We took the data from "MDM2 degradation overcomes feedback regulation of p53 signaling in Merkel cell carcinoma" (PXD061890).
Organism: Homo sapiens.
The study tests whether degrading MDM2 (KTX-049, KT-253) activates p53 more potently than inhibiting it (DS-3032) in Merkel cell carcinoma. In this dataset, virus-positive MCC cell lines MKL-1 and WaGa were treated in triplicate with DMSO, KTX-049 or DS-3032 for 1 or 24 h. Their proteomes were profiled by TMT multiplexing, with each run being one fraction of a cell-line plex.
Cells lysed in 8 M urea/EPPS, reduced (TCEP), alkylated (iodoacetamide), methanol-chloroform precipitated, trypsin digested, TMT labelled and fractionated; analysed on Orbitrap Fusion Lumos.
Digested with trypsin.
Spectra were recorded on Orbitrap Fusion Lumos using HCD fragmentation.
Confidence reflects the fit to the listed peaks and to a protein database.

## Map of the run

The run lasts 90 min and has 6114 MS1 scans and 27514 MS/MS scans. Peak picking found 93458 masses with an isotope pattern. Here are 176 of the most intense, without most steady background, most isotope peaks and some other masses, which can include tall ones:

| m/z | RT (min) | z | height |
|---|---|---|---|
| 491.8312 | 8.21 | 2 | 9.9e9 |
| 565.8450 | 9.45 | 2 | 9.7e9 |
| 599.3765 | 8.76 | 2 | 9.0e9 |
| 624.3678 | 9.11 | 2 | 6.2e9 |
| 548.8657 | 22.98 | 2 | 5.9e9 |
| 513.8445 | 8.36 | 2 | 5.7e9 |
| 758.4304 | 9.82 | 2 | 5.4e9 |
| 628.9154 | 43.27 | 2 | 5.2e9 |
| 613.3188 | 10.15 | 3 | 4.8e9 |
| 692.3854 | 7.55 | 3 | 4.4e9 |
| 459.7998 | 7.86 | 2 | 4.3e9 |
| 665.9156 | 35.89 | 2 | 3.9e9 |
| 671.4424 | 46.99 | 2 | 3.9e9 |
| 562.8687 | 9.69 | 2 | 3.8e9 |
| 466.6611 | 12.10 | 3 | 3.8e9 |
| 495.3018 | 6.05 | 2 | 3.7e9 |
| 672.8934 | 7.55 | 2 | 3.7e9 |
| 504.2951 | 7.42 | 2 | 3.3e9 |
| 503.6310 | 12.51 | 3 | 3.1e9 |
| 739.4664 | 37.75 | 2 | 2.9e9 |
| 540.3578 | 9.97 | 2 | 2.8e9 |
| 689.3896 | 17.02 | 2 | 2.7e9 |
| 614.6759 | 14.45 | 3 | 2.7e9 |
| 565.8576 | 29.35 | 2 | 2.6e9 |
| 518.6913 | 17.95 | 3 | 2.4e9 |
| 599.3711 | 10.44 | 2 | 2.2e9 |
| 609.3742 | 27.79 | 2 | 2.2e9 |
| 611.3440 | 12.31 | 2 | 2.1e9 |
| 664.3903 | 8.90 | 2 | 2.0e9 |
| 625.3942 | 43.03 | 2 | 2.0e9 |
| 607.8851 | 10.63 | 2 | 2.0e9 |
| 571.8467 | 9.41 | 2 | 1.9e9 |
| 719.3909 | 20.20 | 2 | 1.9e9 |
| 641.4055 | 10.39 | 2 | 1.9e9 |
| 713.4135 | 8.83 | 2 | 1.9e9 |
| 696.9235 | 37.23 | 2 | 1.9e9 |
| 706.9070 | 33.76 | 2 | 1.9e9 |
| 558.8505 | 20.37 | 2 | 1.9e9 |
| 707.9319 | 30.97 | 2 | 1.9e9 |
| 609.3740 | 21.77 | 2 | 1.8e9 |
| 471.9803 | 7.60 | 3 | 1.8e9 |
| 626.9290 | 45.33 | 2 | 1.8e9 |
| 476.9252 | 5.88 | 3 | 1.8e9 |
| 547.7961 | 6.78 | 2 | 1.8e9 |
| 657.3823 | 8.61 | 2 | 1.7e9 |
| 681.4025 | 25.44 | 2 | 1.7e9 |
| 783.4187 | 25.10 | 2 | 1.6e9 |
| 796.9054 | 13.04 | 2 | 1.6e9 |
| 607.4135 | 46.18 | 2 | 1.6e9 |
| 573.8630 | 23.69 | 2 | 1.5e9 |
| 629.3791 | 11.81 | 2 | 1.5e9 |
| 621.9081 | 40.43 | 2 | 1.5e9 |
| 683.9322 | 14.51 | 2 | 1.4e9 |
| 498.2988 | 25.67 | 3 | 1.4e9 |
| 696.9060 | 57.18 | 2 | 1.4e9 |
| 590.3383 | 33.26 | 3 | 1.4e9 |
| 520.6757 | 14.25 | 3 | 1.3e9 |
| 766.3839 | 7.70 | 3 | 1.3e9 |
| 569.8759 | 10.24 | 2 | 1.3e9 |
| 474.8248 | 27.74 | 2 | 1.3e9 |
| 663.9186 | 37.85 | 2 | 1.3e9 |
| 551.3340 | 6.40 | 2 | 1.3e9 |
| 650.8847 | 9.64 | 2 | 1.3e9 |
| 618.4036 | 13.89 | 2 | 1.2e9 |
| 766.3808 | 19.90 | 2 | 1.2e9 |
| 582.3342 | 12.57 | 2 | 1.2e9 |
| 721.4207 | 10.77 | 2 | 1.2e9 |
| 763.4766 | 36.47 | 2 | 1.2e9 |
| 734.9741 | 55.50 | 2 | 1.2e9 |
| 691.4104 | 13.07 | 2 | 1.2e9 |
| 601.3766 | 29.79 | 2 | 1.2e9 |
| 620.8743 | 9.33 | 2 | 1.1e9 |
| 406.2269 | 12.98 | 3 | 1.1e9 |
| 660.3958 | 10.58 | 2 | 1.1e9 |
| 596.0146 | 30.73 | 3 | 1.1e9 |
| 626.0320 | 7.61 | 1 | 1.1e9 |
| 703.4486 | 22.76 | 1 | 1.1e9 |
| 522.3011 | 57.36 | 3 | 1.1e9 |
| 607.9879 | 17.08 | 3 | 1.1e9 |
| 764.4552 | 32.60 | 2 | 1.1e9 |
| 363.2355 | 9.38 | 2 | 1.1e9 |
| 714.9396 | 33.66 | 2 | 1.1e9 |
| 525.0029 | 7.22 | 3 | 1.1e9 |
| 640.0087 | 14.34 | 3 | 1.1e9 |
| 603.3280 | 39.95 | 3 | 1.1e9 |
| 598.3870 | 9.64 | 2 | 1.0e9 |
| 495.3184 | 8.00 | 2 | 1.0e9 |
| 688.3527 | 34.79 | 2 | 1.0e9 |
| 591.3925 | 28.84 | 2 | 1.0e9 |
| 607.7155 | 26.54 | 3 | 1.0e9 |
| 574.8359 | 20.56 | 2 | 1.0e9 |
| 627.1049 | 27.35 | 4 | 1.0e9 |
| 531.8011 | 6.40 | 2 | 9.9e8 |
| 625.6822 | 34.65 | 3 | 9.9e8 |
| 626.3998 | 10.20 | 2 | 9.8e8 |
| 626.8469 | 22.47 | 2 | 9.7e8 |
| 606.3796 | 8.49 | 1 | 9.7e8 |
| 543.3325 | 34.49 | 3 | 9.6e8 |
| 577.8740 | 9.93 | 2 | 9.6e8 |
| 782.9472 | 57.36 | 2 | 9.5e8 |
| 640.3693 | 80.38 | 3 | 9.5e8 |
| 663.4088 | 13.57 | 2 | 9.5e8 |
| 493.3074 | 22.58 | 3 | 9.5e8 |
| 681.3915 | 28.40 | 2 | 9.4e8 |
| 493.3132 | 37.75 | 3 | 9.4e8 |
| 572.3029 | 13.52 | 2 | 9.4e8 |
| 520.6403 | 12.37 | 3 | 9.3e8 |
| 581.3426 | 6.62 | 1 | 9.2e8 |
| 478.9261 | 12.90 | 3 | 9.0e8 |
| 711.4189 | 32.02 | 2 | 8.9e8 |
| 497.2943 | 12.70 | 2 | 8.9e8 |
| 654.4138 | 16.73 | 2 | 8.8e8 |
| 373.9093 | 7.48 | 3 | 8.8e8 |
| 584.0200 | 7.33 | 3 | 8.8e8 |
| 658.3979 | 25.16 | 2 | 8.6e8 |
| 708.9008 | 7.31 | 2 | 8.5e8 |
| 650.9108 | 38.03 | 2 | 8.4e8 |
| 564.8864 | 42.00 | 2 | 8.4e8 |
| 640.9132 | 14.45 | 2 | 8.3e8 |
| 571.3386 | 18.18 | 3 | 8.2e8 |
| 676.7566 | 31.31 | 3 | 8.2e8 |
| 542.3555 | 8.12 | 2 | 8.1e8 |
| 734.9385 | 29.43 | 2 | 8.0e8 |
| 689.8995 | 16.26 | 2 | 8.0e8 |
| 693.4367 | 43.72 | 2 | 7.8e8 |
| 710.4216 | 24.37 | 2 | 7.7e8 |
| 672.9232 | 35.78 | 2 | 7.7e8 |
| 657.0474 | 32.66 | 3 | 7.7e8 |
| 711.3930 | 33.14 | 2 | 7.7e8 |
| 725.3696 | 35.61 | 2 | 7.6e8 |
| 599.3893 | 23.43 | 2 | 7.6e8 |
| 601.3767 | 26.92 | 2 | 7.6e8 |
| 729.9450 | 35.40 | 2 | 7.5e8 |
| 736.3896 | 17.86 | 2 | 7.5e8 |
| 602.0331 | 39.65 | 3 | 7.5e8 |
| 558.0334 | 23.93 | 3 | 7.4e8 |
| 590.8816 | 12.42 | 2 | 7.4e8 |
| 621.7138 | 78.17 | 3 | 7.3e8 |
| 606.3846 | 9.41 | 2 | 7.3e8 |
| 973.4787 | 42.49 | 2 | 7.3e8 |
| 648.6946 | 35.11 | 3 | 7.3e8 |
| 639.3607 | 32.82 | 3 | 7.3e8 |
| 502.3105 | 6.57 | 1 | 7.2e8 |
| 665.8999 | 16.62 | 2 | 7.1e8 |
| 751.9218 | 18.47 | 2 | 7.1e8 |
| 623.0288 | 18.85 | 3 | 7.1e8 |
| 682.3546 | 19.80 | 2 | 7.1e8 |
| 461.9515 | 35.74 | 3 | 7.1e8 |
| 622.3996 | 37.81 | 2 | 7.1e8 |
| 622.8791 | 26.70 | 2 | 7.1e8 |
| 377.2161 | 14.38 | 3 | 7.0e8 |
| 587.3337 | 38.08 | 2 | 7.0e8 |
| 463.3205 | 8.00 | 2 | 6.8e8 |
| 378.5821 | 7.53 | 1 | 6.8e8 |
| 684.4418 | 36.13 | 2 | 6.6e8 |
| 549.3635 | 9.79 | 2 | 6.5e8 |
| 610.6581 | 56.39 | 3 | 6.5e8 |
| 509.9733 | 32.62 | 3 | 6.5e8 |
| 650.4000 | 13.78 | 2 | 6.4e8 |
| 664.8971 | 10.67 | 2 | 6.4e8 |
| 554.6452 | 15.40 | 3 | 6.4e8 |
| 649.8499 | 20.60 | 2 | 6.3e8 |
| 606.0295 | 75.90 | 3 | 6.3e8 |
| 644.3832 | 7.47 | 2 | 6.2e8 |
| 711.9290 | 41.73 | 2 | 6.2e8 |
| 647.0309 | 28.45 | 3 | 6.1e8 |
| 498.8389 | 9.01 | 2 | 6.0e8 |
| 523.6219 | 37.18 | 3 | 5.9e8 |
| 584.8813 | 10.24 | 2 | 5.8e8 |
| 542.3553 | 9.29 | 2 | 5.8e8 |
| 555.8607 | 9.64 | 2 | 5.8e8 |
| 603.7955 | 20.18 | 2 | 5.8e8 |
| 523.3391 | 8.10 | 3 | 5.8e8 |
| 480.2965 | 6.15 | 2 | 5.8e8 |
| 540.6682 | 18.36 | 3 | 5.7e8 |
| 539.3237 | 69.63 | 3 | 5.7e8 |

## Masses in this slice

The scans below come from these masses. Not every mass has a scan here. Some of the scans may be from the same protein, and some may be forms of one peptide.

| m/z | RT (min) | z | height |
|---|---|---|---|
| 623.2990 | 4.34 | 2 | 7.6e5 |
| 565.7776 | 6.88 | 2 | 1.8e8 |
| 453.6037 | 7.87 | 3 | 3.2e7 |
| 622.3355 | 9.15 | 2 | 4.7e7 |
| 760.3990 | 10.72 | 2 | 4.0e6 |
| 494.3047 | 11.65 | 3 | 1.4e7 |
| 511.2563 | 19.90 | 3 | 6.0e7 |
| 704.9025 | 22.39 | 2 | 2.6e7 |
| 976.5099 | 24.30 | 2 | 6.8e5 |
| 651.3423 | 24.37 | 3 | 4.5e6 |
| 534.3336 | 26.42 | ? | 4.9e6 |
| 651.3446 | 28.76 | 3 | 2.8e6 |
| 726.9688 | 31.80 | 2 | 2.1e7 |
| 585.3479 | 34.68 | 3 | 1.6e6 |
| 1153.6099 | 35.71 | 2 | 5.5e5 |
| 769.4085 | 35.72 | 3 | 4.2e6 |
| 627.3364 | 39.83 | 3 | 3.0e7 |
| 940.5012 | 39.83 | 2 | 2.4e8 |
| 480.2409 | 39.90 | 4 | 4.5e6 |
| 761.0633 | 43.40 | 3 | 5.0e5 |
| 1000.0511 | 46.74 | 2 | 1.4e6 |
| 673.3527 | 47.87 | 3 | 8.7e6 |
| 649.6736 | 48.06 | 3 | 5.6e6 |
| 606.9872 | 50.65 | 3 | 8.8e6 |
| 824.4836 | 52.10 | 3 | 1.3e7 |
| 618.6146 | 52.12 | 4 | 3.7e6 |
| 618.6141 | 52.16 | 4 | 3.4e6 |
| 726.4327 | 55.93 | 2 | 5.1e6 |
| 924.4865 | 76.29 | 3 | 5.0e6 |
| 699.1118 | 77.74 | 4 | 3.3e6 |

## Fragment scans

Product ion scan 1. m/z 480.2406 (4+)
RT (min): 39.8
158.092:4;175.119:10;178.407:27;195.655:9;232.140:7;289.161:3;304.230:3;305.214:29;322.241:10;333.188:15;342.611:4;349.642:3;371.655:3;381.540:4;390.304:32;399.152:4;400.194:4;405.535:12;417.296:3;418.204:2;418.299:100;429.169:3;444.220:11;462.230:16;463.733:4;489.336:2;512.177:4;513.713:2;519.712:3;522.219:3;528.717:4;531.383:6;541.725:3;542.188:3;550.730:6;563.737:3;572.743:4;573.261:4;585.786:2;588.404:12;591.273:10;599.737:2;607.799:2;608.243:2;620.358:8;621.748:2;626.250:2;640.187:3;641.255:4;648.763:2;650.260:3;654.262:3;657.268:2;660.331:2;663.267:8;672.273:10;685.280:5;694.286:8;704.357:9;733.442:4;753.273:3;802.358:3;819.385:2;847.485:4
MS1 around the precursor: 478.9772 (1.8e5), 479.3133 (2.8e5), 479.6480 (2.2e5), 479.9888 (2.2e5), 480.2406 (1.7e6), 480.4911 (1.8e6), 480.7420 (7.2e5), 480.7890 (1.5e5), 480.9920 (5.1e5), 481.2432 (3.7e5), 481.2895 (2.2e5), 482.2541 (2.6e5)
Identified fragments:
y1 +R	175.119
y2 +G	232.140
y3 +T	333.188
y4 +E	462.230
y5 +E	591.273
y6 +L	704.357
y7(2+) +D[+37.9469]	429.169
y9(2+) +SV	522.219
y10(2+) +T	572.743
y13(2+) +GAD	694.286
b1 +[+304.2071]-I	418.299
b2 +L	531.383
b3 +G	588.404
y1-17	158.092
y4-18	444.220
y5-18	573.261
y10-18(2+)	563.737
y11-17(2+)	621.748
y12-17(2+)	657.268
y13-18(2+)	685.280
a1	390.304
cleaved tag	305.214
ID: [+304.2071]-ILGADTSVDLEETGR plus a calcium ion in place of two protons (+37.947 Da), site not determined - probable
Protein: ATP synthase F(1) complex subunit alpha, mitochondrial (ATP5F1A, P25705)

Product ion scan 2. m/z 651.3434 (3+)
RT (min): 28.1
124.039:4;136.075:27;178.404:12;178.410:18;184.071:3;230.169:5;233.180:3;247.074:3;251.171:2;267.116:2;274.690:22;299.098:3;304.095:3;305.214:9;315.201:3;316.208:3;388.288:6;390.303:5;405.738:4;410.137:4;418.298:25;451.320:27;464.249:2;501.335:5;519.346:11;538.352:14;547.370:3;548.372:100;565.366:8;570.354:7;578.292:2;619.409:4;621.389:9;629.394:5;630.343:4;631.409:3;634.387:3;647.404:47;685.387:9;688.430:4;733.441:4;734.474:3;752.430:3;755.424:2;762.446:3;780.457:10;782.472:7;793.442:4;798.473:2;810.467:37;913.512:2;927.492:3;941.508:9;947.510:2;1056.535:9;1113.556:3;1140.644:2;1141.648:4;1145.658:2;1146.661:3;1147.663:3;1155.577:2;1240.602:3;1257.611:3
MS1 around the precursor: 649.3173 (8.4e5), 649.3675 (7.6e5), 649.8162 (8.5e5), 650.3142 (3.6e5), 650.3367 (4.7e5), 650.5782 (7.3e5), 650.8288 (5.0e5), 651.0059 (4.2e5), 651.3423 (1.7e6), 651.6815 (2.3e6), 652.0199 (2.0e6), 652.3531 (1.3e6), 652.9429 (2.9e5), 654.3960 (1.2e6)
Identified fragments:
y1 +K[+304.2071]	451.320
y2 +P	548.372
y2(2+)	274.690
y4 +GM[+15.9949]	752.430
b1 +[+304.2071]-L	418.298
b2 +T	519.346
b3 +Q	647.404
b4 +Y	810.467
b5 +M	941.508
b6 +D	1056.535
b7 +G	1113.556
b9 +SG	1257.611
y3-64	631.409
y4-64	688.430
y7-64	947.510
b2-18	501.335
b3-18	629.394
b4-17	793.442
a1	390.303
a3	619.409
a4	782.472
a5	913.512
internal-MD	247.074
internal-MDG	304.095
internal-YMD	410.137
immonium Y	136.075
cleaved tag	305.214
ID: [+304.2071]-LTQYMDGSGM[+15.9949]PK[+304.2071] - secure
Protein: Calcium/calmodulin-dependent protein kinase type II subunit delta (CAMK2D, Q13557)

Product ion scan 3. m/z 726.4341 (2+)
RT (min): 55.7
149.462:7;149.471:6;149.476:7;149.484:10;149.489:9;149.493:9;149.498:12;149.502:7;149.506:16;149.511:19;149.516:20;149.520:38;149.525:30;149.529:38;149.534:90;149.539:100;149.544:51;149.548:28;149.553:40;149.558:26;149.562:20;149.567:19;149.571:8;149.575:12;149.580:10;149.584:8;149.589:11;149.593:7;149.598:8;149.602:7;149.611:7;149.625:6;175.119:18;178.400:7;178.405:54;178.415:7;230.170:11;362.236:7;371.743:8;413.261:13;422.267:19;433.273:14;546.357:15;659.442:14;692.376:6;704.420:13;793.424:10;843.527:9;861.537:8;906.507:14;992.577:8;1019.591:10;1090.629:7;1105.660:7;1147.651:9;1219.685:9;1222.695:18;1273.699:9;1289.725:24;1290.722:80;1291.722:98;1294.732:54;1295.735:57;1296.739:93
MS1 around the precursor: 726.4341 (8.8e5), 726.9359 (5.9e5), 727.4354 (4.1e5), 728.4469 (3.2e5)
Identified fragments:
y1 +R	175.119
y6	692.376
y7 +T	793.424
y8 +L	906.507
y9 +I	1019.591
y10 +A	1090.629
b1 +[+304.2071]-G	362.236
b2 +A	433.273
b3 +I	546.357
b4 +L	659.442
b6 +TT	861.537
b7 +M	992.577
b8 +L	1105.660
b6-18	843.527
ID: [+304.2071]-GAILTTMLATR - probable
Protein: Calcium/calmodulin-dependent protein kinase type II subunit delta (CAMK2D, Q13557) (or a close relative)

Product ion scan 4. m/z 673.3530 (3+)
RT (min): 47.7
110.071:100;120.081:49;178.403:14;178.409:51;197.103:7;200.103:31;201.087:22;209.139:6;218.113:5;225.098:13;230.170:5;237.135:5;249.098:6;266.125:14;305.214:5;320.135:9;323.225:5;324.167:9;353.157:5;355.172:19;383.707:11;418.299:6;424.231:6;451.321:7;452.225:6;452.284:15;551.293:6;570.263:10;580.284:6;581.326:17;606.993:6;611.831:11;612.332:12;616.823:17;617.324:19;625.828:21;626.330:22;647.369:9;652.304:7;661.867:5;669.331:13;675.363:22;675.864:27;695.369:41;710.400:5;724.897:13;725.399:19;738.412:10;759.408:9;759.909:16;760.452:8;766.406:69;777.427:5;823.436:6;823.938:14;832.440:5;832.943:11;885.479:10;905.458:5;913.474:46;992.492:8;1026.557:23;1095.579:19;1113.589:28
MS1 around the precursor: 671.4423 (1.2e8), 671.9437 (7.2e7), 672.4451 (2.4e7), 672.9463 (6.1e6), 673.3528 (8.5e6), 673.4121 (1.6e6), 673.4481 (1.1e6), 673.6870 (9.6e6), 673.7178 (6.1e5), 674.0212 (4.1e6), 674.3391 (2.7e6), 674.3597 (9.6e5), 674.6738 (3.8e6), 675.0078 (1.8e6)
Identified fragments:
y2 +QA	218.113
y3 +H	355.172
y5 +SQ	570.263
y6 +V	669.331
y8 +HV	905.458
y9 +S	992.492
b1 +[+304.2071]-F	452.284
b2 +E	581.326
b3 +N	695.369
b4 +A	766.406
b5 +F	913.474
b6 +L	1026.557
b7 +S	1113.589
b8(2+) +H	625.828
b9(2+) +V	675.363
b10(2+) +V	724.897
b12(2+) +SQ	832.440
y2-18	200.103
y2-17	201.087
y6-17	652.304
b7-18	1095.579
b8-18(2+)	616.823
b11-18(2+)	759.408
b12-18(2+)	823.436
a4	738.412
a5	885.479
internal-SH-28	197.103
internal-HV-28	209.139
internal-SH	225.098
internal-HV	237.135
internal-QH	266.125
internal-SHV	324.167
internal-SQH	353.157
internal-VSQH	452.225
immonium H	110.071
immonium F	120.081
cleaved tag	305.214
b8-18(2+) M+1	617.324
b8(2+) M+1	626.330
b9(2+) M+1	675.864
b10(2+) M+1	725.399
b11-18(2+) M+1	759.909
ID: [+304.2071]-FENAFLSHVVSQHQA - secure
Protein: ATP synthase F(1) complex subunit alpha, mitochondrial (ATP5F1A, P25705)

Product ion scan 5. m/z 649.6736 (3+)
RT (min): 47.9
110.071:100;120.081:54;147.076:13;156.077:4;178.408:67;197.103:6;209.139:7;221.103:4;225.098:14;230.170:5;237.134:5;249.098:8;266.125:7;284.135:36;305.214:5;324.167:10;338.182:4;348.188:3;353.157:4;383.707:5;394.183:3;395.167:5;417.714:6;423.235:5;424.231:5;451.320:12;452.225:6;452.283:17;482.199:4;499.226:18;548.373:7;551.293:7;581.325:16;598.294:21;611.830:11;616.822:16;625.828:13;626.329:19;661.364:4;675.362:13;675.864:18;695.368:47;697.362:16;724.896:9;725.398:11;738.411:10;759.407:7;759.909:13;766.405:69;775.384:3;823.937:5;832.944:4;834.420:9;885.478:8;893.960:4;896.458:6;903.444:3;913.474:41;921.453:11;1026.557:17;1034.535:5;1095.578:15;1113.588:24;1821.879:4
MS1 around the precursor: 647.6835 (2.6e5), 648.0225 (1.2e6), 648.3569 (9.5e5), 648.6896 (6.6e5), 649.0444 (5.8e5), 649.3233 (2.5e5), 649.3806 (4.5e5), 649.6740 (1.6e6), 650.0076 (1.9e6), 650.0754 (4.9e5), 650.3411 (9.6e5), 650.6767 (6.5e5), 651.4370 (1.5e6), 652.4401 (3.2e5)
Compared with scan 4, this peptide measures about 71.04 Da lighter. Shared peaks include that scan's b3, b4, b5, b6, b7, b8(2+), b9(2+) and b10(2+). Moved by the same mass: scan 4's y2 to 147.076 (y1 here), y3 to 284.135 (y2 here), y5 to 499.226 (y4 here), y6 to 598.294 (y5 here), y8 to 834.420 (y7 here).
Identified fragments:
y1 +Q	147.076
y2 +H	284.135
y4 +SQ	499.226
y5 +V	598.294
y6 +V	697.362
y7 +H	834.420
y7(2+)	417.714
y8 +S	921.453
y9 +L	1034.535
b1 +[+304.2071]-F	452.283
b2 +E	581.325
b3 +N	695.368
b4 +A	766.405
b5 +F	913.474
b6 +L	1026.557
b7 +S	1113.588
b8(2+) +H	625.828
b9(2+) +V	675.362
b10(2+) +V	724.896
y2-18	266.125
y3-18	394.183
y3-17	395.167
y4-17	482.199
y8-18	903.444
y8-18(2+)	452.225
b7-18	1095.578
b8-18(2+)	616.822
b11-18(2+)	759.407
a4	738.411
a5	885.478
internal-SH-28	197.103
internal-HV-28	209.139
internal-SH	225.098
internal-HV	237.134
internal-SHV	324.167
internal-LSH	338.182
internal-SQH	353.157
internal-SHVV	423.235
immonium H	110.071
immonium F	120.081
cleaved tag	305.214
b8(2+) M+1	626.329
b9(2+) M+1	675.864
b10(2+) M+1	725.398
ID: [+304.2071]-FENAFLSHVVSQHQ - secure
Protein: ATP synthase F(1) complex subunit alpha, mitochondrial (ATP5F1A, P25705)

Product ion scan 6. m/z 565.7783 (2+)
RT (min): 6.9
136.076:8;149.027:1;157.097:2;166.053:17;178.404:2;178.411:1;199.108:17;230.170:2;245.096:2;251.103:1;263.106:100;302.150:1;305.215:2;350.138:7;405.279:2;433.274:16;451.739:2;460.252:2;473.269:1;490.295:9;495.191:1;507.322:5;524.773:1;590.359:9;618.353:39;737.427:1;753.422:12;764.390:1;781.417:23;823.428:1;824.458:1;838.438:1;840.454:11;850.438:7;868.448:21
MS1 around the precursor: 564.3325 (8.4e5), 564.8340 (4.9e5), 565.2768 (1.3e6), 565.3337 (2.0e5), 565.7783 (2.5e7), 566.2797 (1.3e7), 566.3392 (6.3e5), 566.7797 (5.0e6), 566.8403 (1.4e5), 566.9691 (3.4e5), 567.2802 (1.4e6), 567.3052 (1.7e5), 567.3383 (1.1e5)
Identified fragments:
y1 +M[+15.9949]	166.053
y2 +P	263.106
y3 +S	350.138
b1 +[+304.2071]-Q	433.274
b2 +G	490.295
b3 +Q	618.353
b4 +Y	781.417
b5 +S	868.448
y2-64	199.108
y2-18	245.096
y4-18	495.191
b2-17	473.269
b4-17	764.390
b5-18	850.438
a1	405.279
a3	590.359
a4	753.422
a5	840.454
internal-YS	251.103
immonium Y	136.076
cleaved tag	305.215
ID: [+304.2071]-QGQYSPM[+15.9949] - secure
Protein: ATP synthase F(1) complex subunit alpha, mitochondrial (ATP5F1A, P25705)

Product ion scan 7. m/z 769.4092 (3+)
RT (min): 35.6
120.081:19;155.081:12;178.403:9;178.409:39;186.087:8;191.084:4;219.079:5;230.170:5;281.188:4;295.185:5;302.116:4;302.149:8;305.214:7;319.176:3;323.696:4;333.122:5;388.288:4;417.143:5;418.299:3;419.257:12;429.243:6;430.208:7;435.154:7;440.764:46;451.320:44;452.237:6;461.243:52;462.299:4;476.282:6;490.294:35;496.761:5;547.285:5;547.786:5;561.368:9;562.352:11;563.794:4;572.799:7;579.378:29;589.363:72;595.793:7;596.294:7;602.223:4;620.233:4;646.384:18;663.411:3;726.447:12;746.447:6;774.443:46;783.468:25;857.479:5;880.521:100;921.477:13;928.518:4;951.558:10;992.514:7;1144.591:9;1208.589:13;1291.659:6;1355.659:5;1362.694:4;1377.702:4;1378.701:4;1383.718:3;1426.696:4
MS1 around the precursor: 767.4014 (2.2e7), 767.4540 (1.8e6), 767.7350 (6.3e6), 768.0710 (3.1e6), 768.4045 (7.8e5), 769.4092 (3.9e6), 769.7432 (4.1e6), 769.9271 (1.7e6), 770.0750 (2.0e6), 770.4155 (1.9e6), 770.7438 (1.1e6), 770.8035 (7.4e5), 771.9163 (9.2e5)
Identified fragments:
y1 +K[+304.2071]	451.320
y2 +Q	579.378
y3 +F	726.447
y4 +G	783.468
y5 +P	880.521
y5(2+)	440.764
y6 +A	951.558
y6(2+)	476.282
b1 +[+304.2071]-N	419.257
b2 +A	490.294
b3 +V	589.363
b4 +G	646.384
b5 +Q	774.443
b6 +M[+15.9949]	921.477
b7 +A	992.514
b9 +TD	1208.589
b10 +F	1355.659
b11 +A	1426.696
y2-17	562.352
b6-64	857.479
b7-64	928.518
b9-64	1144.591
b10-64	1291.659
b11-64	1362.694
a2	462.299
a3	561.368
a5	746.447
internal-PG	155.081
internal-GQ	186.087
internal-M[+15.9949]A-28	191.084
internal-M[+15.9949]A	219.079
internal-PGF	302.149
internal-GQM[+15.9949]	333.122
internal-PGFQ	430.208
internal-M[+15.9949]ATD	435.154
immonium F	120.081
cleaved tag	305.214
ID: [+304.2071]-NAVGQM[+15.9949]ATDFAPGFQK[+304.2071] - secure
Protein: Importin-5 (IPO5, O00410)

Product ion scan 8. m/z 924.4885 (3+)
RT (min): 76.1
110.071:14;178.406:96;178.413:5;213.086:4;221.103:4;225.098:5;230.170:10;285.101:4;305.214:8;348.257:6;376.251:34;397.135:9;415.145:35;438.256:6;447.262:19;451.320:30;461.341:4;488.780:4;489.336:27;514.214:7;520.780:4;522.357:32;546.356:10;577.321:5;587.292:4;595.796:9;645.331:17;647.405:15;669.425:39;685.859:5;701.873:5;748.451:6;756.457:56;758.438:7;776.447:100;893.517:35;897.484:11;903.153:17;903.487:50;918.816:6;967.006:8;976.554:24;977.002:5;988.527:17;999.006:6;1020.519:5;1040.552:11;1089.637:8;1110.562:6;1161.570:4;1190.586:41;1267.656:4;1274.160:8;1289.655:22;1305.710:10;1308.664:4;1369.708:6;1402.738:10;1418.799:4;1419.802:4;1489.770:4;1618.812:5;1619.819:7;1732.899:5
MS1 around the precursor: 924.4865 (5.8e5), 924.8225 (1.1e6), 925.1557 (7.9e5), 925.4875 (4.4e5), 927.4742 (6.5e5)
Identified fragments:
y1 +K[+304.2071]	451.320
y2 +A	522.357
y3 +F	669.425
y4 +S	756.457
y5 +H	893.517
y5(2+)	447.262
y6 +M[+15.9949]	1040.552
y6(2+)	520.780
y7(2+) +I	577.321
y9 +SE	1369.708
b1 +[+304.2071]-A	376.251
b2 +I	489.336
b3 +G	546.356
b4 +T	647.405
b5 +E	776.447
b7 +PD	988.527
b9 +SD	1190.586
b10 +V	1289.655
b11 +L	1402.738
b12 +S	1489.770
b13 +E	1618.812
y5-18(2+)	438.256
y6-64	976.554
y6-64(2+)	488.780
y7-64	1089.637
y9-64	1305.710
y10-64	1418.799
b5-18	758.438
a1	348.257
a2	461.341
a5	748.451
prec-64(3+)	903.153
prec-17(3+)	918.816
internal-PD	213.086
internal-HS	225.098
internal-M[+15.9949]H	285.101
internal-PDSD	415.145
internal-PDSDV	514.214
immonium H	110.071
cleaved tag	305.214
prec-64(3+) M+1	903.487
y10-64 M+1	1419.802
b13 M+1	1619.819
ID: [+304.2071]-AIGTEPDSDVLSEIM[+15.9949]HSFAK[+304.2071] - secure
Protein: Importin-5 (IPO5, O00410)

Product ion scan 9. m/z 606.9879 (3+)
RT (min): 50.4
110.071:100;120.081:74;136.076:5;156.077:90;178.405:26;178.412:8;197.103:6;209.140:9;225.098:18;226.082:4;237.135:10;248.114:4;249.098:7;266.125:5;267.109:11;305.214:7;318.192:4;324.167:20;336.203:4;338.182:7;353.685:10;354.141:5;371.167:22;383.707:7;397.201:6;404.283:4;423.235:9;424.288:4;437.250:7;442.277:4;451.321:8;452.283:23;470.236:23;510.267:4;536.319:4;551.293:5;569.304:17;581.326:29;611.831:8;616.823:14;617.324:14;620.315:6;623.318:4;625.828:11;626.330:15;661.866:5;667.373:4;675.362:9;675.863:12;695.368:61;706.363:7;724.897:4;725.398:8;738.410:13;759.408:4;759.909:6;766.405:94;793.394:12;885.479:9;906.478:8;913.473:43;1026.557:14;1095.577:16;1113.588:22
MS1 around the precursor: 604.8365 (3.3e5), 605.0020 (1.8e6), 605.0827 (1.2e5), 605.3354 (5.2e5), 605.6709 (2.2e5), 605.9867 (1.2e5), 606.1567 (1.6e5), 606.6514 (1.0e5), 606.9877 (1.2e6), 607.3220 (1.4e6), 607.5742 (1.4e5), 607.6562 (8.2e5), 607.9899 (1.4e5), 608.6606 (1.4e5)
Compared with scan 5, the neutral mass is about 128.06 Da lighter. Shared peaks include scan 5's b3, b4, b5, b6, b7, b8(2+), b9(2+) and b10(2+). Shifted by that mass: scan 5's y2 to 156.077 (y1 here), y4 to 371.167 (y3 here), y5 to 470.236 (y4 here), y6 to 569.304 (y5 here), y7 to 706.363 (y6 here).
Identified fragments:
y1 +H	156.077
y3 +SQ	371.167
y4 +V	470.236
y5 +V	569.304
y6 +H	706.363
y6(2+)	353.685
y7 +S	793.394
y7(2+)	397.201
y8 +L	906.478
b1 +[+304.2071]-F	452.283
b2 +E	581.326
b3 +N	695.368
b4 +A	766.405
b5 +F	913.473
b6 +L	1026.557
b7 +S	1113.588
b8(2+) +H	625.828
b9(2+) +V	675.362
b10(2+) +V	724.897
y2-18	266.125
y2-17	267.109
y3-17	354.141
y5-18	551.293
b7-18	1095.577
b8-18(2+)	616.823
b11-18(2+)	759.408
a1	424.288
a3	667.373
a4	738.410
a5	885.479
internal-SH-28	197.103
internal-HV-28	209.140
internal-SH	225.098
internal-HV	237.135
internal-SHV	324.167
internal-HVV	336.203
internal-LSH	338.182
internal-SHVV	423.235
internal-LSHV	437.250
immonium H	110.071
immonium F	120.081
cleaved tag	305.214
b8-18(2+) M+1	617.324
b8(2+) M+1	626.330
b9(2+) M+1	675.863
b11-18(2+) M+1	759.909
ID: [+304.2071]-FENAFLSHVVSQH - secure
Protein: ATP synthase F(1) complex subunit alpha, mitochondrial (ATP5F1A, P25705)

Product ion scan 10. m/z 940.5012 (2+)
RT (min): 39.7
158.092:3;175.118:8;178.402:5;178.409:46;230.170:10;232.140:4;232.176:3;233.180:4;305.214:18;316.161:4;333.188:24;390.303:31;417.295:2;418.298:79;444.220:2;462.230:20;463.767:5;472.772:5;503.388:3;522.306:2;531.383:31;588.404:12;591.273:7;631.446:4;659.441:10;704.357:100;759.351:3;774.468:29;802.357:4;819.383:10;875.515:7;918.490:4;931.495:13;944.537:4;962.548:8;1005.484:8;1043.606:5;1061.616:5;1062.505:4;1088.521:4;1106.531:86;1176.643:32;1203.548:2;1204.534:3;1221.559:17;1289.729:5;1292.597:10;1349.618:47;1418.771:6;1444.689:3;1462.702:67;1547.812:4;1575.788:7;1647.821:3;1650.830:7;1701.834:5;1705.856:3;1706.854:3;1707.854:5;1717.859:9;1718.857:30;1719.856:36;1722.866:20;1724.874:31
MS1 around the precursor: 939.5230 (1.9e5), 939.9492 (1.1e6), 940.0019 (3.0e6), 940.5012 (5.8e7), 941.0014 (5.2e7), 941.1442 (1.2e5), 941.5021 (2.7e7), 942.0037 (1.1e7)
Relative to scan 1, this peptide measures about 37.95 Da lighter. Recurring here: scan 1's b2, b3, y1, y2, y3, y4, y5 and y6.
Identified fragments:
y1 +R	175.118
y2 +G	232.140
y3 +T	333.188
y4 +E	462.230
y5 +E	591.273
y6 +L	704.357
y7 +D	819.383
y9 +SV	1005.484
y10 +T	1106.531
y11 +D	1221.559
y12 +A	1292.597
y13 +G	1349.618
y14 +L	1462.702
b1 +[+304.2071]-I	418.298
b2 +L	531.383
b3 +G	588.404
b4 +A	659.441
b5 +D	774.468
b6 +T	875.515
b7 +S	962.548
b8 +V	1061.616
b9 +D	1176.643
b10 +L	1289.729
b11 +E	1418.771
b12 +E	1547.812
y1-17	158.092
y3-17	316.161
y4-18	444.220
y7-17	802.357
y10-18	1088.521
y11-18	1203.548
y11-17	1204.534
y14-18	1444.689
b7-18	944.537
b8-18	1043.606
a1	390.303
a2	503.388
a4	631.446
prec-18(2+)	931.495
cleaved tag	305.214
ID: [+304.2071]-ILGADTSVDLEETGR - secure
Protein: ATP synthase F(1) complex subunit alpha, mitochondrial (ATP5F1A, P25705)

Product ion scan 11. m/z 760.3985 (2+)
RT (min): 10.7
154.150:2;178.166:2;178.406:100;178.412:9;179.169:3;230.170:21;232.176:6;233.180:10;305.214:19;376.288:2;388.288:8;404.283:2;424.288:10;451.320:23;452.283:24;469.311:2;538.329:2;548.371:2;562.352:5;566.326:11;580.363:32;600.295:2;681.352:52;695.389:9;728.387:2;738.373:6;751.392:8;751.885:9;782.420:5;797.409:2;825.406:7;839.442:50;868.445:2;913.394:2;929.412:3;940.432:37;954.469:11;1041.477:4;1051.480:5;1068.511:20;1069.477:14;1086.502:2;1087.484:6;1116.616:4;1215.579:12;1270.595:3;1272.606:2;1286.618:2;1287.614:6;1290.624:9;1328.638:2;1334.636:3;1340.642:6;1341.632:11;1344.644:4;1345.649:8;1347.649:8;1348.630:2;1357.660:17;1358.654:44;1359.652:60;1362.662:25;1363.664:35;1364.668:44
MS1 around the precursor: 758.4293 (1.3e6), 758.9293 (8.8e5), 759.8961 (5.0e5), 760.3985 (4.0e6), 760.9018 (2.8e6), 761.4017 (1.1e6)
Identified fragments:
y1 +K[+304.2071]	451.320
y2 +E	580.363
y3 +D	695.389
y4 +S	782.420
y5 +G	839.442
y6 +D	954.469
y7 +N	1068.511
b1 +[+304.2071]-F	452.283
b2 +N	566.326
b3 +D	681.352
b4 +G	738.373
b5 +S	825.406
b6 +D	940.432
b7 +E	1069.477
y2-18	562.352
a1	424.288
a2	538.329
a5	797.409
a7	1041.477
prec-18(2+)	751.392
prec-17(2+)	751.885
cleaved tag	305.214
ID: [+304.2071]-FNDGSDEK[+304.2071] - secure
Protein: ATP synthase F(1) complex subunit alpha, mitochondrial (ATP5F1A, P25705)

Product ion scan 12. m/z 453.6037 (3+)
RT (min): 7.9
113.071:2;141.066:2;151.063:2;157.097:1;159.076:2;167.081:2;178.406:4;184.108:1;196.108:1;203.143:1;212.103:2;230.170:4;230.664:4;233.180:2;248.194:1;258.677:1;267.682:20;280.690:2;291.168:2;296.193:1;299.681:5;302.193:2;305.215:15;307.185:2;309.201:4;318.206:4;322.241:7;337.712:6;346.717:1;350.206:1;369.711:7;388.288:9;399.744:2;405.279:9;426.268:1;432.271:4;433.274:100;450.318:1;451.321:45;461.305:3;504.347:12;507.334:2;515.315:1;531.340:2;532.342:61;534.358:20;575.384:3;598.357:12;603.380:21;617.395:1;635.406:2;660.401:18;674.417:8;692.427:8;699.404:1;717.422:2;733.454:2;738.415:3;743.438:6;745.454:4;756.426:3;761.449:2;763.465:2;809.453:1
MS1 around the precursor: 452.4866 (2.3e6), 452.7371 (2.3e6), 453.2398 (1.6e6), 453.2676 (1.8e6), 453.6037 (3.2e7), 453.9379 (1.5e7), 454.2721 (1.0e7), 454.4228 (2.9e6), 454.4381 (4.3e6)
Identified fragments:
y1 +K[+304.2071]	451.321
y2 +M[+15.9949]	598.357
y2(2+)	299.681
y3 +T	699.404
y3(2+)	350.206
y4 +G	756.426
b1 +[+304.2071]-Q	433.274
b2 +V	532.342
b3 +A	603.380
b4 +G	660.401
b5 +T	761.449
y2-64	534.358
y2-64(2+)	267.682
y2-17(2+)	291.168
y3-64	635.406
y3-64(2+)	318.206
y4-64	692.427
y4-18	738.415
y4-18(2+)	369.711
y5-64	763.465
y5-18	809.453
b2-17	515.315
b5-18	743.438
a1	405.279
a2	504.347
a3	575.384
a5	733.454
prec-64(3+)	432.271
internal-GT-18	141.066
internal-GT	159.076
cleaved tag	305.215
ID: [+304.2071]-QVAGTM[+15.9949]K[+304.2071] - secure
Protein: ATP synthase F(1) complex subunit alpha, mitochondrial (ATP5F1A, P25705)

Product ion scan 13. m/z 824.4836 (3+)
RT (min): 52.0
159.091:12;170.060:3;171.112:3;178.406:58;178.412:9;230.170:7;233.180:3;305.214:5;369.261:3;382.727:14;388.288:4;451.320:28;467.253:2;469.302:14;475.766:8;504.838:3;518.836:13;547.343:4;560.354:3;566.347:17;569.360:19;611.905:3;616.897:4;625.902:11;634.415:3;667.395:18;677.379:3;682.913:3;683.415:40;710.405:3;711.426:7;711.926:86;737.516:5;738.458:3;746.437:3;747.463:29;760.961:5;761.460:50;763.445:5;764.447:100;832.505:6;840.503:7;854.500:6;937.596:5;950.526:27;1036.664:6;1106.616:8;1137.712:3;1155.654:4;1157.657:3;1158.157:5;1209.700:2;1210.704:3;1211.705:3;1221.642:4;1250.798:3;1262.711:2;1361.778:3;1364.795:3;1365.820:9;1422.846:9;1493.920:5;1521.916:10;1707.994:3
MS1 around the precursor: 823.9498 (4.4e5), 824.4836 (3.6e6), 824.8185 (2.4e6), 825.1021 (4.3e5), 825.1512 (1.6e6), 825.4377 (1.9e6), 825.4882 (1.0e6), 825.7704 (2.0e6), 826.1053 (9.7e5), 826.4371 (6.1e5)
Identified fragments:
y1 +K[+304.2071]	451.320
y2 +D	566.347
y3 +T	667.395
y4 +P	764.447
y4(2+)	382.727
y5 +W	950.526
y5(2+)	475.766
y7 +GV	1106.616
y8 +D	1221.642
b1 +[+304.2071]-K[+304.2071]	737.516
b1(2+)	369.261
b3 +AE	937.596
b3(2+)	469.302
b4 +V	1036.664
b4(2+)	518.836
b5 +T	1137.712
b5(2+)	569.360
b6 +L	1250.798
b6(2+)	625.902
b7 +D	1365.820
b7(2+)	683.415
b8 +G	1422.846
b8(2+)	711.926
b9 +V	1521.916
b9(2+)	761.460
b10 +W	1707.994
b10(2+)	854.500
y4-18	746.437
y5-17(2+)	467.253
b5-18(2+)	560.354
b6-18(2+)	616.897
a9	1493.920
immonium W	159.091
cleaved tag	305.214
ID: [+304.2071]-K[+304.2071]AEVTLDGVWPTDK[+304.2071] - secure
Protein: Nuclear pore complex protein Nup98-Nup96 (NUP98, P52948)

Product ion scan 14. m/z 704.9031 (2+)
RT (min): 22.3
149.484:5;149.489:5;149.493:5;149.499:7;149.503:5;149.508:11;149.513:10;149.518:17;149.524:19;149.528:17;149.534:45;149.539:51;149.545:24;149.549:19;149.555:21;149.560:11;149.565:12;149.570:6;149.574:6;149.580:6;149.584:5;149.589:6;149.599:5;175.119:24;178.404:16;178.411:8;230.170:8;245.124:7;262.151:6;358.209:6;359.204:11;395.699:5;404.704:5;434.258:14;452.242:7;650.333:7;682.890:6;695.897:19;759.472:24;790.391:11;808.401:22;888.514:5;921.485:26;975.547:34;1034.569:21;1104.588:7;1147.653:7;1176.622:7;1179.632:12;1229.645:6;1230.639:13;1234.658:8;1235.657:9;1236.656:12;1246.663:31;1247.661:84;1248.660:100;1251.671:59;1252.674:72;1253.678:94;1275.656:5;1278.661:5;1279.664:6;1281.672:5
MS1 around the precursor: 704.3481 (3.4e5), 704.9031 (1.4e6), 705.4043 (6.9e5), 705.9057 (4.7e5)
Identified fragments:
y1 +R	175.119
y2 +S	262.151
y7	759.472
y8 +E	888.514
y9 +S	975.547
b1 +[+304.2071]-E	434.258
b3 +SE	650.333
b5 +GT	808.401
b6 +L	921.485
b7 +L	1034.569
b8 +L	1147.653
y2-17	245.124
y3-17	358.209
b5-18	790.391
prec-18(2+)	695.897
ID: [+304.2071]-ESEGTLLLSR - secure
Protein: Tudor and KH domain-containing protein (TDRKH, Q9Y2W6)

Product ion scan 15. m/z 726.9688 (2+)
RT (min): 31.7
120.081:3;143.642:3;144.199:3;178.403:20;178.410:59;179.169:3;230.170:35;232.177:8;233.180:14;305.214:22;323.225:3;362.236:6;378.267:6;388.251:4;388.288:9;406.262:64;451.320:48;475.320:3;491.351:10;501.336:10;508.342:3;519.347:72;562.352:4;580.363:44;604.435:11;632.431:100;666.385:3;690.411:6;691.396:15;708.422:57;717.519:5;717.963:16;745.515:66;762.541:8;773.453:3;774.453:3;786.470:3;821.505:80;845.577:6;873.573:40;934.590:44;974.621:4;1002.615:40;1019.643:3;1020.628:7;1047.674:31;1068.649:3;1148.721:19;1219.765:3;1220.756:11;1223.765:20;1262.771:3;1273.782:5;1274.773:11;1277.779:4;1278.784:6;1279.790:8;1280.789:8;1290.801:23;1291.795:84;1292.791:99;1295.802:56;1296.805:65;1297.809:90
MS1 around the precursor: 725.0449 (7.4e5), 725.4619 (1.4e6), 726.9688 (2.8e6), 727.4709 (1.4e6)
Identified fragments:
y1 +K[+304.2071]	451.320
y2 +E	580.363
y3 +Q	708.422
y4 +L	821.505
y5 +L	934.590
y6 +L	1047.674
b1 +[+304.2071]-T	406.262
b2 +L	519.347
b3 +L	632.431
b4 +L	745.515
b5 +Q	873.573
b6 +E	1002.615
y2-18	562.352
y3-18	690.411
y3-17	691.396
b2-18	501.336
a1	378.267
a2	491.351
a3	604.435
a4	717.519
a5	845.577
a6	974.621
prec-18(2+)	717.963
cleaved tag	305.214
ID: [+304.2071]-TLLLQEK[+304.2071] - favoured; else [+304.2071]-TIILQEK[+304.2071] - outside chance; else [+304.2071]-TILLQEK[+304.2071] - outside chance; else [+304.2071]-TLILQEK[+304.2071] - outside chance
Protein: Hyaluronan mediated motility receptor (HMMR, O75330) (or a close relative)

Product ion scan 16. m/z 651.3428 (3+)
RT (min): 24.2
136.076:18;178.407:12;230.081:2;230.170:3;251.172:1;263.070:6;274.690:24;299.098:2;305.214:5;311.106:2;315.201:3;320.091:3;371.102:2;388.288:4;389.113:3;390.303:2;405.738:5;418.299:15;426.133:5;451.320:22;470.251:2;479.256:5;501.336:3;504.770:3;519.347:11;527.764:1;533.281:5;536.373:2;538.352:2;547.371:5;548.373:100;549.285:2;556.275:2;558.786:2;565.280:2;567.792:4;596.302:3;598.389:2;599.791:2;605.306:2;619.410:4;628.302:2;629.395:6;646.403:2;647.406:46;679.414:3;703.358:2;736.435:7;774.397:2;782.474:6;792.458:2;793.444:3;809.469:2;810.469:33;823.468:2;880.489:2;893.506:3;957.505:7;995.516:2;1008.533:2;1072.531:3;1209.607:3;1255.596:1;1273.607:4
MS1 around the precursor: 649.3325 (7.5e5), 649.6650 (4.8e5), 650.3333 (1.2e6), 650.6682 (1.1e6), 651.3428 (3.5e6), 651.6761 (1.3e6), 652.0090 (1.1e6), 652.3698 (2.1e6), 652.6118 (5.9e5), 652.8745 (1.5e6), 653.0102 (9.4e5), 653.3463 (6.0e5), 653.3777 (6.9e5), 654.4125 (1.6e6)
Same precursor as scan 2, but 4 min earlier. A modification may sit on another residue here, which would move the fragments between the two sites. The peaks in common include that scan's b1, b2, b3, b4, y1, y2 and y2(2+).
Identified fragments:
y1 +K[+304.2071]	451.320
y2 +P	548.373
y2(2+)	274.690
y3 +M	679.414
y4 +G	736.435
y5 +S	823.468
y6 +G	880.489
y7 +D	995.516
b1 +[+304.2071]-L	418.299
b2 +T	519.347
b3 +Q	647.406
b4 +Y	810.469
b5 +M[+15.9949]	957.505
b6 +D	1072.531
b9 +GSG	1273.607
b2-18	501.336
b3-18	629.395
b4-18	792.458
b4-17	793.444
b5-64	893.506
b6-64	1008.533
b9-64	1209.607
b9-18	1255.596
a1	390.303
a3	619.410
a4	782.474
internal-M[+15.9949]D	263.070
internal-YM[+15.9949]	311.106
internal-M[+15.9949]DG	320.091
internal-YM[+15.9949]D	426.133
immonium Y	136.076
cleaved tag	305.214
ID: [+304.2071]-LTQYM[+15.9949]DGSGMPK[+304.2071] - secure
Protein: Calcium/calmodulin-dependent protein kinase type II subunit delta (CAMK2D, Q13557)

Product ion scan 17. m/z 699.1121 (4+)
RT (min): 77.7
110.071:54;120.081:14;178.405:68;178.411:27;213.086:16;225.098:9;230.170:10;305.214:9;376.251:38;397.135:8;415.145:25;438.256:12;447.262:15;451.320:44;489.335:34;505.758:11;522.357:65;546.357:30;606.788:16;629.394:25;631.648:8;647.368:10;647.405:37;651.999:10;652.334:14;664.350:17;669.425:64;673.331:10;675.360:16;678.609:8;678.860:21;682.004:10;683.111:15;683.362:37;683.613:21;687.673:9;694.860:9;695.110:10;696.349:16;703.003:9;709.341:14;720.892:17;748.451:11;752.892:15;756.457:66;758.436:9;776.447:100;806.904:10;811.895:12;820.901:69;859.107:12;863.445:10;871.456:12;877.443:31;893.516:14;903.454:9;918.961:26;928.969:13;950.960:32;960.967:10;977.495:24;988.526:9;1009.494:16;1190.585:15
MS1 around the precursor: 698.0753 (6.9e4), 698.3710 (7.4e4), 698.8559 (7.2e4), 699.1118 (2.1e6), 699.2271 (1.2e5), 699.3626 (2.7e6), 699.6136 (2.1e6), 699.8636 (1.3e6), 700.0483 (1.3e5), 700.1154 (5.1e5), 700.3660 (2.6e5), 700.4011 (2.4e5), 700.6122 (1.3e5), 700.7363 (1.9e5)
Against scan 8, this peptide measures about 21.98 Da heavier. The peaks in common include that scan's b7, b9, y1, y2, y3, y4, y5 and y5(2+).
Identified fragments:
y1 +K[+304.2071]	451.320
y2 +A	522.357
y3 +F	669.425
y4 +S	756.457
y5 +H	893.516
y5(2+)	447.262
y9(2+)	696.349
y10(2+) +L	752.892
y13(2+) +SDV	903.454
y14(2+) +D	960.967
y15(2+) +P	1009.494
y15(3+)	673.331
b1 +[+304.2071]-A	376.251
b2 +I	489.335
b3 +G	546.357
b4 +T	647.405
b5 +E	776.447
b7 +PD	988.526
b9 +SD	1190.585
y5-18(2+)	438.256
y9-64(2+)	664.350
y10-64(2+)	720.892
y13-64(2+)	871.456
y14-64(2+)	928.969
y15-64(2+)	977.495
b4-18	629.394
b5-18	758.436
a5	748.451
prec-64(4+)	683.111
prec-17(4+)	694.860
internal-PD	213.086
internal-HS	225.098
internal-PDSD	415.145
immonium H	110.071
immonium F	120.081
cleaved tag	305.214
prec-64(4+) M+1	683.362
prec-64(4+) M+2	683.613
prec-17(4+) M+1	695.110
ID: [+304.2071]-AIGTEPDSDVLSEIM[+15.9949]HSFAK[+304.2071] with a sodium ion in place of a proton (+21.982 Da) (unlocalised) - probable
Protein: Importin-5 (IPO5, O00410)

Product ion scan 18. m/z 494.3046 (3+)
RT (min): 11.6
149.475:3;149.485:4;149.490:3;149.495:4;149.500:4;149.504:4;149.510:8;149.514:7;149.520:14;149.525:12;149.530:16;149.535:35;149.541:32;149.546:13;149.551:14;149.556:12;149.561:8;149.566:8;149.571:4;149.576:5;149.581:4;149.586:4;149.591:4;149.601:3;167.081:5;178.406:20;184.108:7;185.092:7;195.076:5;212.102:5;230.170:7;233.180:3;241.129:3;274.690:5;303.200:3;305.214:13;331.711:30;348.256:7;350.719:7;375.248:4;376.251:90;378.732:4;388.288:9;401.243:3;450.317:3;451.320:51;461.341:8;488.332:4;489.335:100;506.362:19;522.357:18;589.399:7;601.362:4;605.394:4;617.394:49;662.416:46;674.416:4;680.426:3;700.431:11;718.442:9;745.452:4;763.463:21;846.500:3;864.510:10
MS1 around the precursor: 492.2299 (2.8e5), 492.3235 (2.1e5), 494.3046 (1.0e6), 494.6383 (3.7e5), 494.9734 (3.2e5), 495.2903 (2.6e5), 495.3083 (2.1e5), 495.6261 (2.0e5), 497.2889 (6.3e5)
Identified fragments:
y1 +K[+304.2071]	451.320
y2 +A	522.357
y3 +T[-18.0106]	605.394
y3(2+)	303.200
y4 +G	662.416
y4(2+)	331.711
y5 +T	763.463
y6 +T	864.510
b1 +[+304.2071]-A	376.251
b2 +L	489.335
b3 +Q	617.394
b4 +T	718.442
y5-18	745.452
y6-18	846.500
b4-18	700.431
a1	348.256
a2	461.341
a3	589.399
internal-GT[-18.0106]A	212.102
cleaved tag	305.214
ID: [+304.2071]-ALQTTGT[-18.0106]AK[+304.2071] - probable; else [+304.2071]-ALQTT[-18.0106]GTAK[+304.2071] - outside chance
Protein: Nuclear pore complex protein Nup98-Nup96 (NUP98, P52948)

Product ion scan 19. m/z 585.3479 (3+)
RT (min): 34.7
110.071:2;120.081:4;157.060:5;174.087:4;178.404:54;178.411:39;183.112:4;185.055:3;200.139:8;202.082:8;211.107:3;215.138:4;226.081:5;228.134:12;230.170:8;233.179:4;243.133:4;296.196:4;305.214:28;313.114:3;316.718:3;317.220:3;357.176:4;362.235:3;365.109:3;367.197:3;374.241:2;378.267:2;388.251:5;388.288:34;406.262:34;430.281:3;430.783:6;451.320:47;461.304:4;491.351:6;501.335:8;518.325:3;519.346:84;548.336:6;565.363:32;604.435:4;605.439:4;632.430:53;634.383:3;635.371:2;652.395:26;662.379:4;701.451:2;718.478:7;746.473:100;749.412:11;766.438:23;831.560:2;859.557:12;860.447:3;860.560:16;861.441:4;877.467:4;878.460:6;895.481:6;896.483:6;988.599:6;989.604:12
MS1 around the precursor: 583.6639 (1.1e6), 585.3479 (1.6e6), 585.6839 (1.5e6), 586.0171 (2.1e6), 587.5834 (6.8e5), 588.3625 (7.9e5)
Identified fragments:
y1 +K[+304.2071]	451.320
y2 +N	565.363
y3 +S	652.395
y4 +N	766.438
y5 +E	895.481
b1 +[+304.2071]-T	406.262
b2 +I	519.346
b3 +L	632.430
b4 +N	746.473
b5 +L	859.557
b6 +E	988.599
y2-17	548.336
y3-18	634.383
y3-17	635.371
y4-17	749.412
y5-18	877.467
y5-17	878.460
b2-18	501.335
a1	378.267
a2	491.351
a3	604.435
a4	718.478
a5	831.560
internal-NS-28	174.087
internal-LN-28	200.139
internal-NS	202.082
internal-LE-28	215.138
internal-LN	228.134
internal-LE	243.133
internal-NLE	357.176
cleaved tag	305.214
y5 M+1	896.483
ID: [+304.2071]-TILNLENSNK[+304.2071] - secure
Protein: Cell division cycle and apoptosis regulator protein 1 (CCAR1, Q8IX12)

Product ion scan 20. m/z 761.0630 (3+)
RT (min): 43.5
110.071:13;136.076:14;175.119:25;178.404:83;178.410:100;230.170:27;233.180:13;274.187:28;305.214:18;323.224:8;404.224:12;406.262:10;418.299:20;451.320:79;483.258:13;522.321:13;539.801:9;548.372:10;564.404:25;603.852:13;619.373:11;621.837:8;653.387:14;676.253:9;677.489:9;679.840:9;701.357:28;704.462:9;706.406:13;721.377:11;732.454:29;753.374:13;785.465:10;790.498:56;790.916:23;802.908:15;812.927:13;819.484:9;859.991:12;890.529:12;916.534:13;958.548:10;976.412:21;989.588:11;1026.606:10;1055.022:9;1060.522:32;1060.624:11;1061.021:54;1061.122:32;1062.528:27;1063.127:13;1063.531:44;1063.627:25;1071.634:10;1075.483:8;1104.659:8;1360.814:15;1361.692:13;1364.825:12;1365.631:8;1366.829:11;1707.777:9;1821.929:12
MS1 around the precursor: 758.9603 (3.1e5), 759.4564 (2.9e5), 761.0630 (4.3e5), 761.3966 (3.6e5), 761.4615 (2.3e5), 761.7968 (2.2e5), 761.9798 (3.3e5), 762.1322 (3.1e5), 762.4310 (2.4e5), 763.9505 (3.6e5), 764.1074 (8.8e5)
Identified fragments:
y1 +R	175.119
y2 +V	274.187
y6	701.357
y8 +C[+57.0215]D	976.412
y9 +V	1075.483
y14	1707.777
b1 +[+304.2071]-L	418.299
b6(2+)	522.321
b7(2+) +Y	603.852
b8(2+) +V	653.387
b10(2+) +C[+57.0215]D	790.916
y4-17	483.258
b4-17	785.465
b6-17	1026.606
immonium Y	136.076
cleaved tag	305.214
ID: [+304.2071]-LRPMLQYVC[+57.0215]DNSPEVR - secure
Protein: Importin-5 (IPO5, O00410)

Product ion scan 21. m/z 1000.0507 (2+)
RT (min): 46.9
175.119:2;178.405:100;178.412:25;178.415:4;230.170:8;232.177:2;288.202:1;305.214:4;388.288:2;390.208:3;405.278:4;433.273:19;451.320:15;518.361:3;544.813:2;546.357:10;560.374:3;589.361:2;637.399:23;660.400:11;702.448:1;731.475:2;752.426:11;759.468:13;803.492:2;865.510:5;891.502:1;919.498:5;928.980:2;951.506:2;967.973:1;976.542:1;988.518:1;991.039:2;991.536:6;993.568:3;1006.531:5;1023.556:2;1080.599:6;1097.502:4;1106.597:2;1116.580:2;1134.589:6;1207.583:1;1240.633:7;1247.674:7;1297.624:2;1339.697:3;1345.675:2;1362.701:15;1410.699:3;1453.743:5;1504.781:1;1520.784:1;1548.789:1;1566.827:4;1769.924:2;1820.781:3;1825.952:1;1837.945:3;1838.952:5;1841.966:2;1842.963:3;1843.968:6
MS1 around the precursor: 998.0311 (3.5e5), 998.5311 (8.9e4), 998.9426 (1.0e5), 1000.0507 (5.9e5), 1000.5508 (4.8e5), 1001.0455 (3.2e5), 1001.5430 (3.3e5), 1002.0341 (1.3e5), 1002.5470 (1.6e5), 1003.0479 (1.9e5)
Identified fragments:
y1 +K[+304.2071]	451.320
y2 +W	637.399
y3 +D	752.426
y4 +L	865.510
y5 +Q	993.568
y6 +S	1080.599
y7 +C[+57.0215]	1240.633
y8 +V	1339.697
y9 +N	1453.743
y10 +I	1566.827
b1 +[+304.2071]-Q	433.273
b2 +I	546.357
b3 +N	660.400
b4 +V	759.468
b5 +C[+57.0215]	919.498
b6 +S	1006.531
b7 +Q	1134.589
b8 +L	1247.674
b9 +D	1362.701
b10 +W	1548.789
y5-17	976.542
b6-18	988.518
b7-18	1116.580
b9-17	1345.675
a1	405.278
a2	518.361
a4	731.475
a5	891.502
a7	1106.597
a10	1520.784
prec-18(2+)	991.039
prec-17(2+)	991.536
cleaved tag	305.214
ID: [+304.2071]-QINVC[+57.0215]SQLDWK[+304.2071] - secure
Protein: Nuclear pore complex protein Nup98-Nup96 (NUP98, P52948)

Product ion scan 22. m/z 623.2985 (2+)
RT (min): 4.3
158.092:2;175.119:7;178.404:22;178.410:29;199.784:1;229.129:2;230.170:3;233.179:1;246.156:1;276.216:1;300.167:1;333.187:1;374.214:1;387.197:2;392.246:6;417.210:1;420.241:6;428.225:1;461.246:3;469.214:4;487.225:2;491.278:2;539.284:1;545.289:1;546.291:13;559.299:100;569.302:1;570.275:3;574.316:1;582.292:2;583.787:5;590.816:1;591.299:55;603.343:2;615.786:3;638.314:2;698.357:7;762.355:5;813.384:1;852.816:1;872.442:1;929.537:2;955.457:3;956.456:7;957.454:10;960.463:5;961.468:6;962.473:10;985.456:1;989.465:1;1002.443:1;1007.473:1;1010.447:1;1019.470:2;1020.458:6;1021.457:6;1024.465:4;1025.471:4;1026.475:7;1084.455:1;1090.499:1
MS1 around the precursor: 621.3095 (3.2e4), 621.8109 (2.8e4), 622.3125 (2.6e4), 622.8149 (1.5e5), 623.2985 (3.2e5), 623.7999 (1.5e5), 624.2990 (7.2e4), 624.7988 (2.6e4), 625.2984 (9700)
Identified fragments:
y1 +R	175.119
y2 +A	246.156
y3 +Q	374.214
y4 +S	461.246
b1 +[+304.2071]-D	420.241
b2 +A	491.278
b3 +M[+15.9949]	638.314
y1-17	158.092
y2-17	229.129
y7-64	762.355
b3-64	574.316
b7-64	1007.473
a1	392.246
prec-64(2+)	591.299
ID: [+304.2071]-DAM[+15.9949]M[+15.9949]SQAR - probable
Protein: Protein O-mannose kinase (POMK, Q9H5K3)

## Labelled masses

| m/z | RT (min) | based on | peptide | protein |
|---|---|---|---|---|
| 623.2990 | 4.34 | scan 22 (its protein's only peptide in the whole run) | [+304.2071]-DAM[+15.9949]M[+15.9949]SQAR | POMK (rests on one peptide) |
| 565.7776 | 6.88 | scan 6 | [+304.2071]-QGQYSPM[+15.9949] | ATP5F1A |
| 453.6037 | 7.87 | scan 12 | [+304.2071]-QVAGTM[+15.9949]K[+304.2071] | ATP5F1A |
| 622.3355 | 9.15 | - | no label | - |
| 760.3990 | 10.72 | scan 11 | [+304.2071]-FNDGSDEK[+304.2071] | ATP5F1A |
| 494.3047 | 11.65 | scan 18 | [+304.2071]-ALQTTGT[-18.0106]AK[+304.2071] (site uncertain) | NUP98 |
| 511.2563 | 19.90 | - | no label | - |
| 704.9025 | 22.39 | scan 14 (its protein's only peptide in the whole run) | [+304.2071]-ESEGTLLLSR | TDRKH (rests on one peptide) |
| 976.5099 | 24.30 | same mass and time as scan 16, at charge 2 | [+304.2071]-LTQYM[+15.9949]DGSGMPK[+304.2071] | CAMK2D |
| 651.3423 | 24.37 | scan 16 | [+304.2071]-LTQYM[+15.9949]DGSGMPK[+304.2071] | CAMK2D |
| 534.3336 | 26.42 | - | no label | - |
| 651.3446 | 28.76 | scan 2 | [+304.2071]-LTQYMDGSGM[+15.9949]PK[+304.2071] | CAMK2D |
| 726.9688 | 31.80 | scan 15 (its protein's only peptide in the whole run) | [+304.2071]-TLLLQEK[+304.2071] (I or L uncertain) | HMMR (or a close relative) (rests on one peptide) |
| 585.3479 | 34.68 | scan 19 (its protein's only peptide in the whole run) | [+304.2071]-TILNLENSNK[+304.2071] | CCAR1 (rests on one peptide) |
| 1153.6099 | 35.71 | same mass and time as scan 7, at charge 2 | [+304.2071]-NAVGQM[+15.9949]ATDFAPGFQK[+304.2071] | IPO5 |
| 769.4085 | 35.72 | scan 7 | [+304.2071]-NAVGQM[+15.9949]ATDFAPGFQK[+304.2071] | IPO5 |
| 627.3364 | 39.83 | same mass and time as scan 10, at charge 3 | [+304.2071]-ILGADTSVDLEETGR | ATP5F1A |
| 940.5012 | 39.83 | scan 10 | [+304.2071]-ILGADTSVDLEETGR | ATP5F1A |
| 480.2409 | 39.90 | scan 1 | [+304.2071]-ILGADTSVDLEETGR and a calcium ion in place of two protons (+37.947 Da), position not fixed by the fragments | ATP5F1A |
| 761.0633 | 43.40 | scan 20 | [+304.2071]-LRPMLQYVC[+57.0215]DNSPEVR | IPO5 |
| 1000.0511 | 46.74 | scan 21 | [+304.2071]-QINVC[+57.0215]SQLDWK[+304.2071] | NUP98 |
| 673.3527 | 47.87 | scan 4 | [+304.2071]-FENAFLSHVVSQHQA | ATP5F1A |
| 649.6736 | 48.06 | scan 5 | [+304.2071]-FENAFLSHVVSQHQ | ATP5F1A |
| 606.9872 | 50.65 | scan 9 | [+304.2071]-FENAFLSHVVSQH | ATP5F1A |
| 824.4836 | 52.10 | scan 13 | [+304.2071]-K[+304.2071]AEVTLDGVWPTDK[+304.2071] | NUP98 |
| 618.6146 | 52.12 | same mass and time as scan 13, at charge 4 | [+304.2071]-K[+304.2071]AEVTLDGVWPTDK[+304.2071] | NUP98 |
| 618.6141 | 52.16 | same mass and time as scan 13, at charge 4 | [+304.2071]-K[+304.2071]AEVTLDGVWPTDK[+304.2071] | NUP98 |
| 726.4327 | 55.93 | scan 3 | [+304.2071]-GAILTTMLATR | CAMK2D (or a close relative) |
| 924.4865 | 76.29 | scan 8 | [+304.2071]-AIGTEPDSDVLSEIM[+15.9949]HSFAK[+304.2071] | IPO5 |
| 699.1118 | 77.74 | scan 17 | [+304.2071]-AIGTEPDSDVLSEIM[+15.9949]HSFAK[+304.2071] and a sodium ion in place of a proton (+21.982 Da), position not fixed by the fragments | IPO5 |

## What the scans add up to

- Scans 1, 4, 5, 6, 9, 10, 11 and 12: 7 peptides of ATP synthase F(1) complex subunit alpha, mitochondrial (ATP5F1A, P25705). These scans cover residues 59-73, 232-239, 428-434, 473-479 and 507-521 of its 553 residues.
- Scans 2, 3 and 16: 2 peptides of Calcium/calmodulin-dependent protein kinase type II subunit delta (CAMK2D, Q13557). These scans cover residues 302-312 and 434-445 of its 499 residues. 1 of the peptides could also come from a close relative.
- Scans 7, 8, 17 and 20: 3 peptides of Importin-5 (IPO5, O00410). These scans cover residues 421-436, 756-775 and 907-922 of its 1097 residues.
- Scans 13, 18 and 21: 3 peptides of Nuclear pore complex protein Nup98-Nup96 (NUP98, P52948). These scans cover residues 564-572, 818-831 and 1415-1425 of its 1817 residues.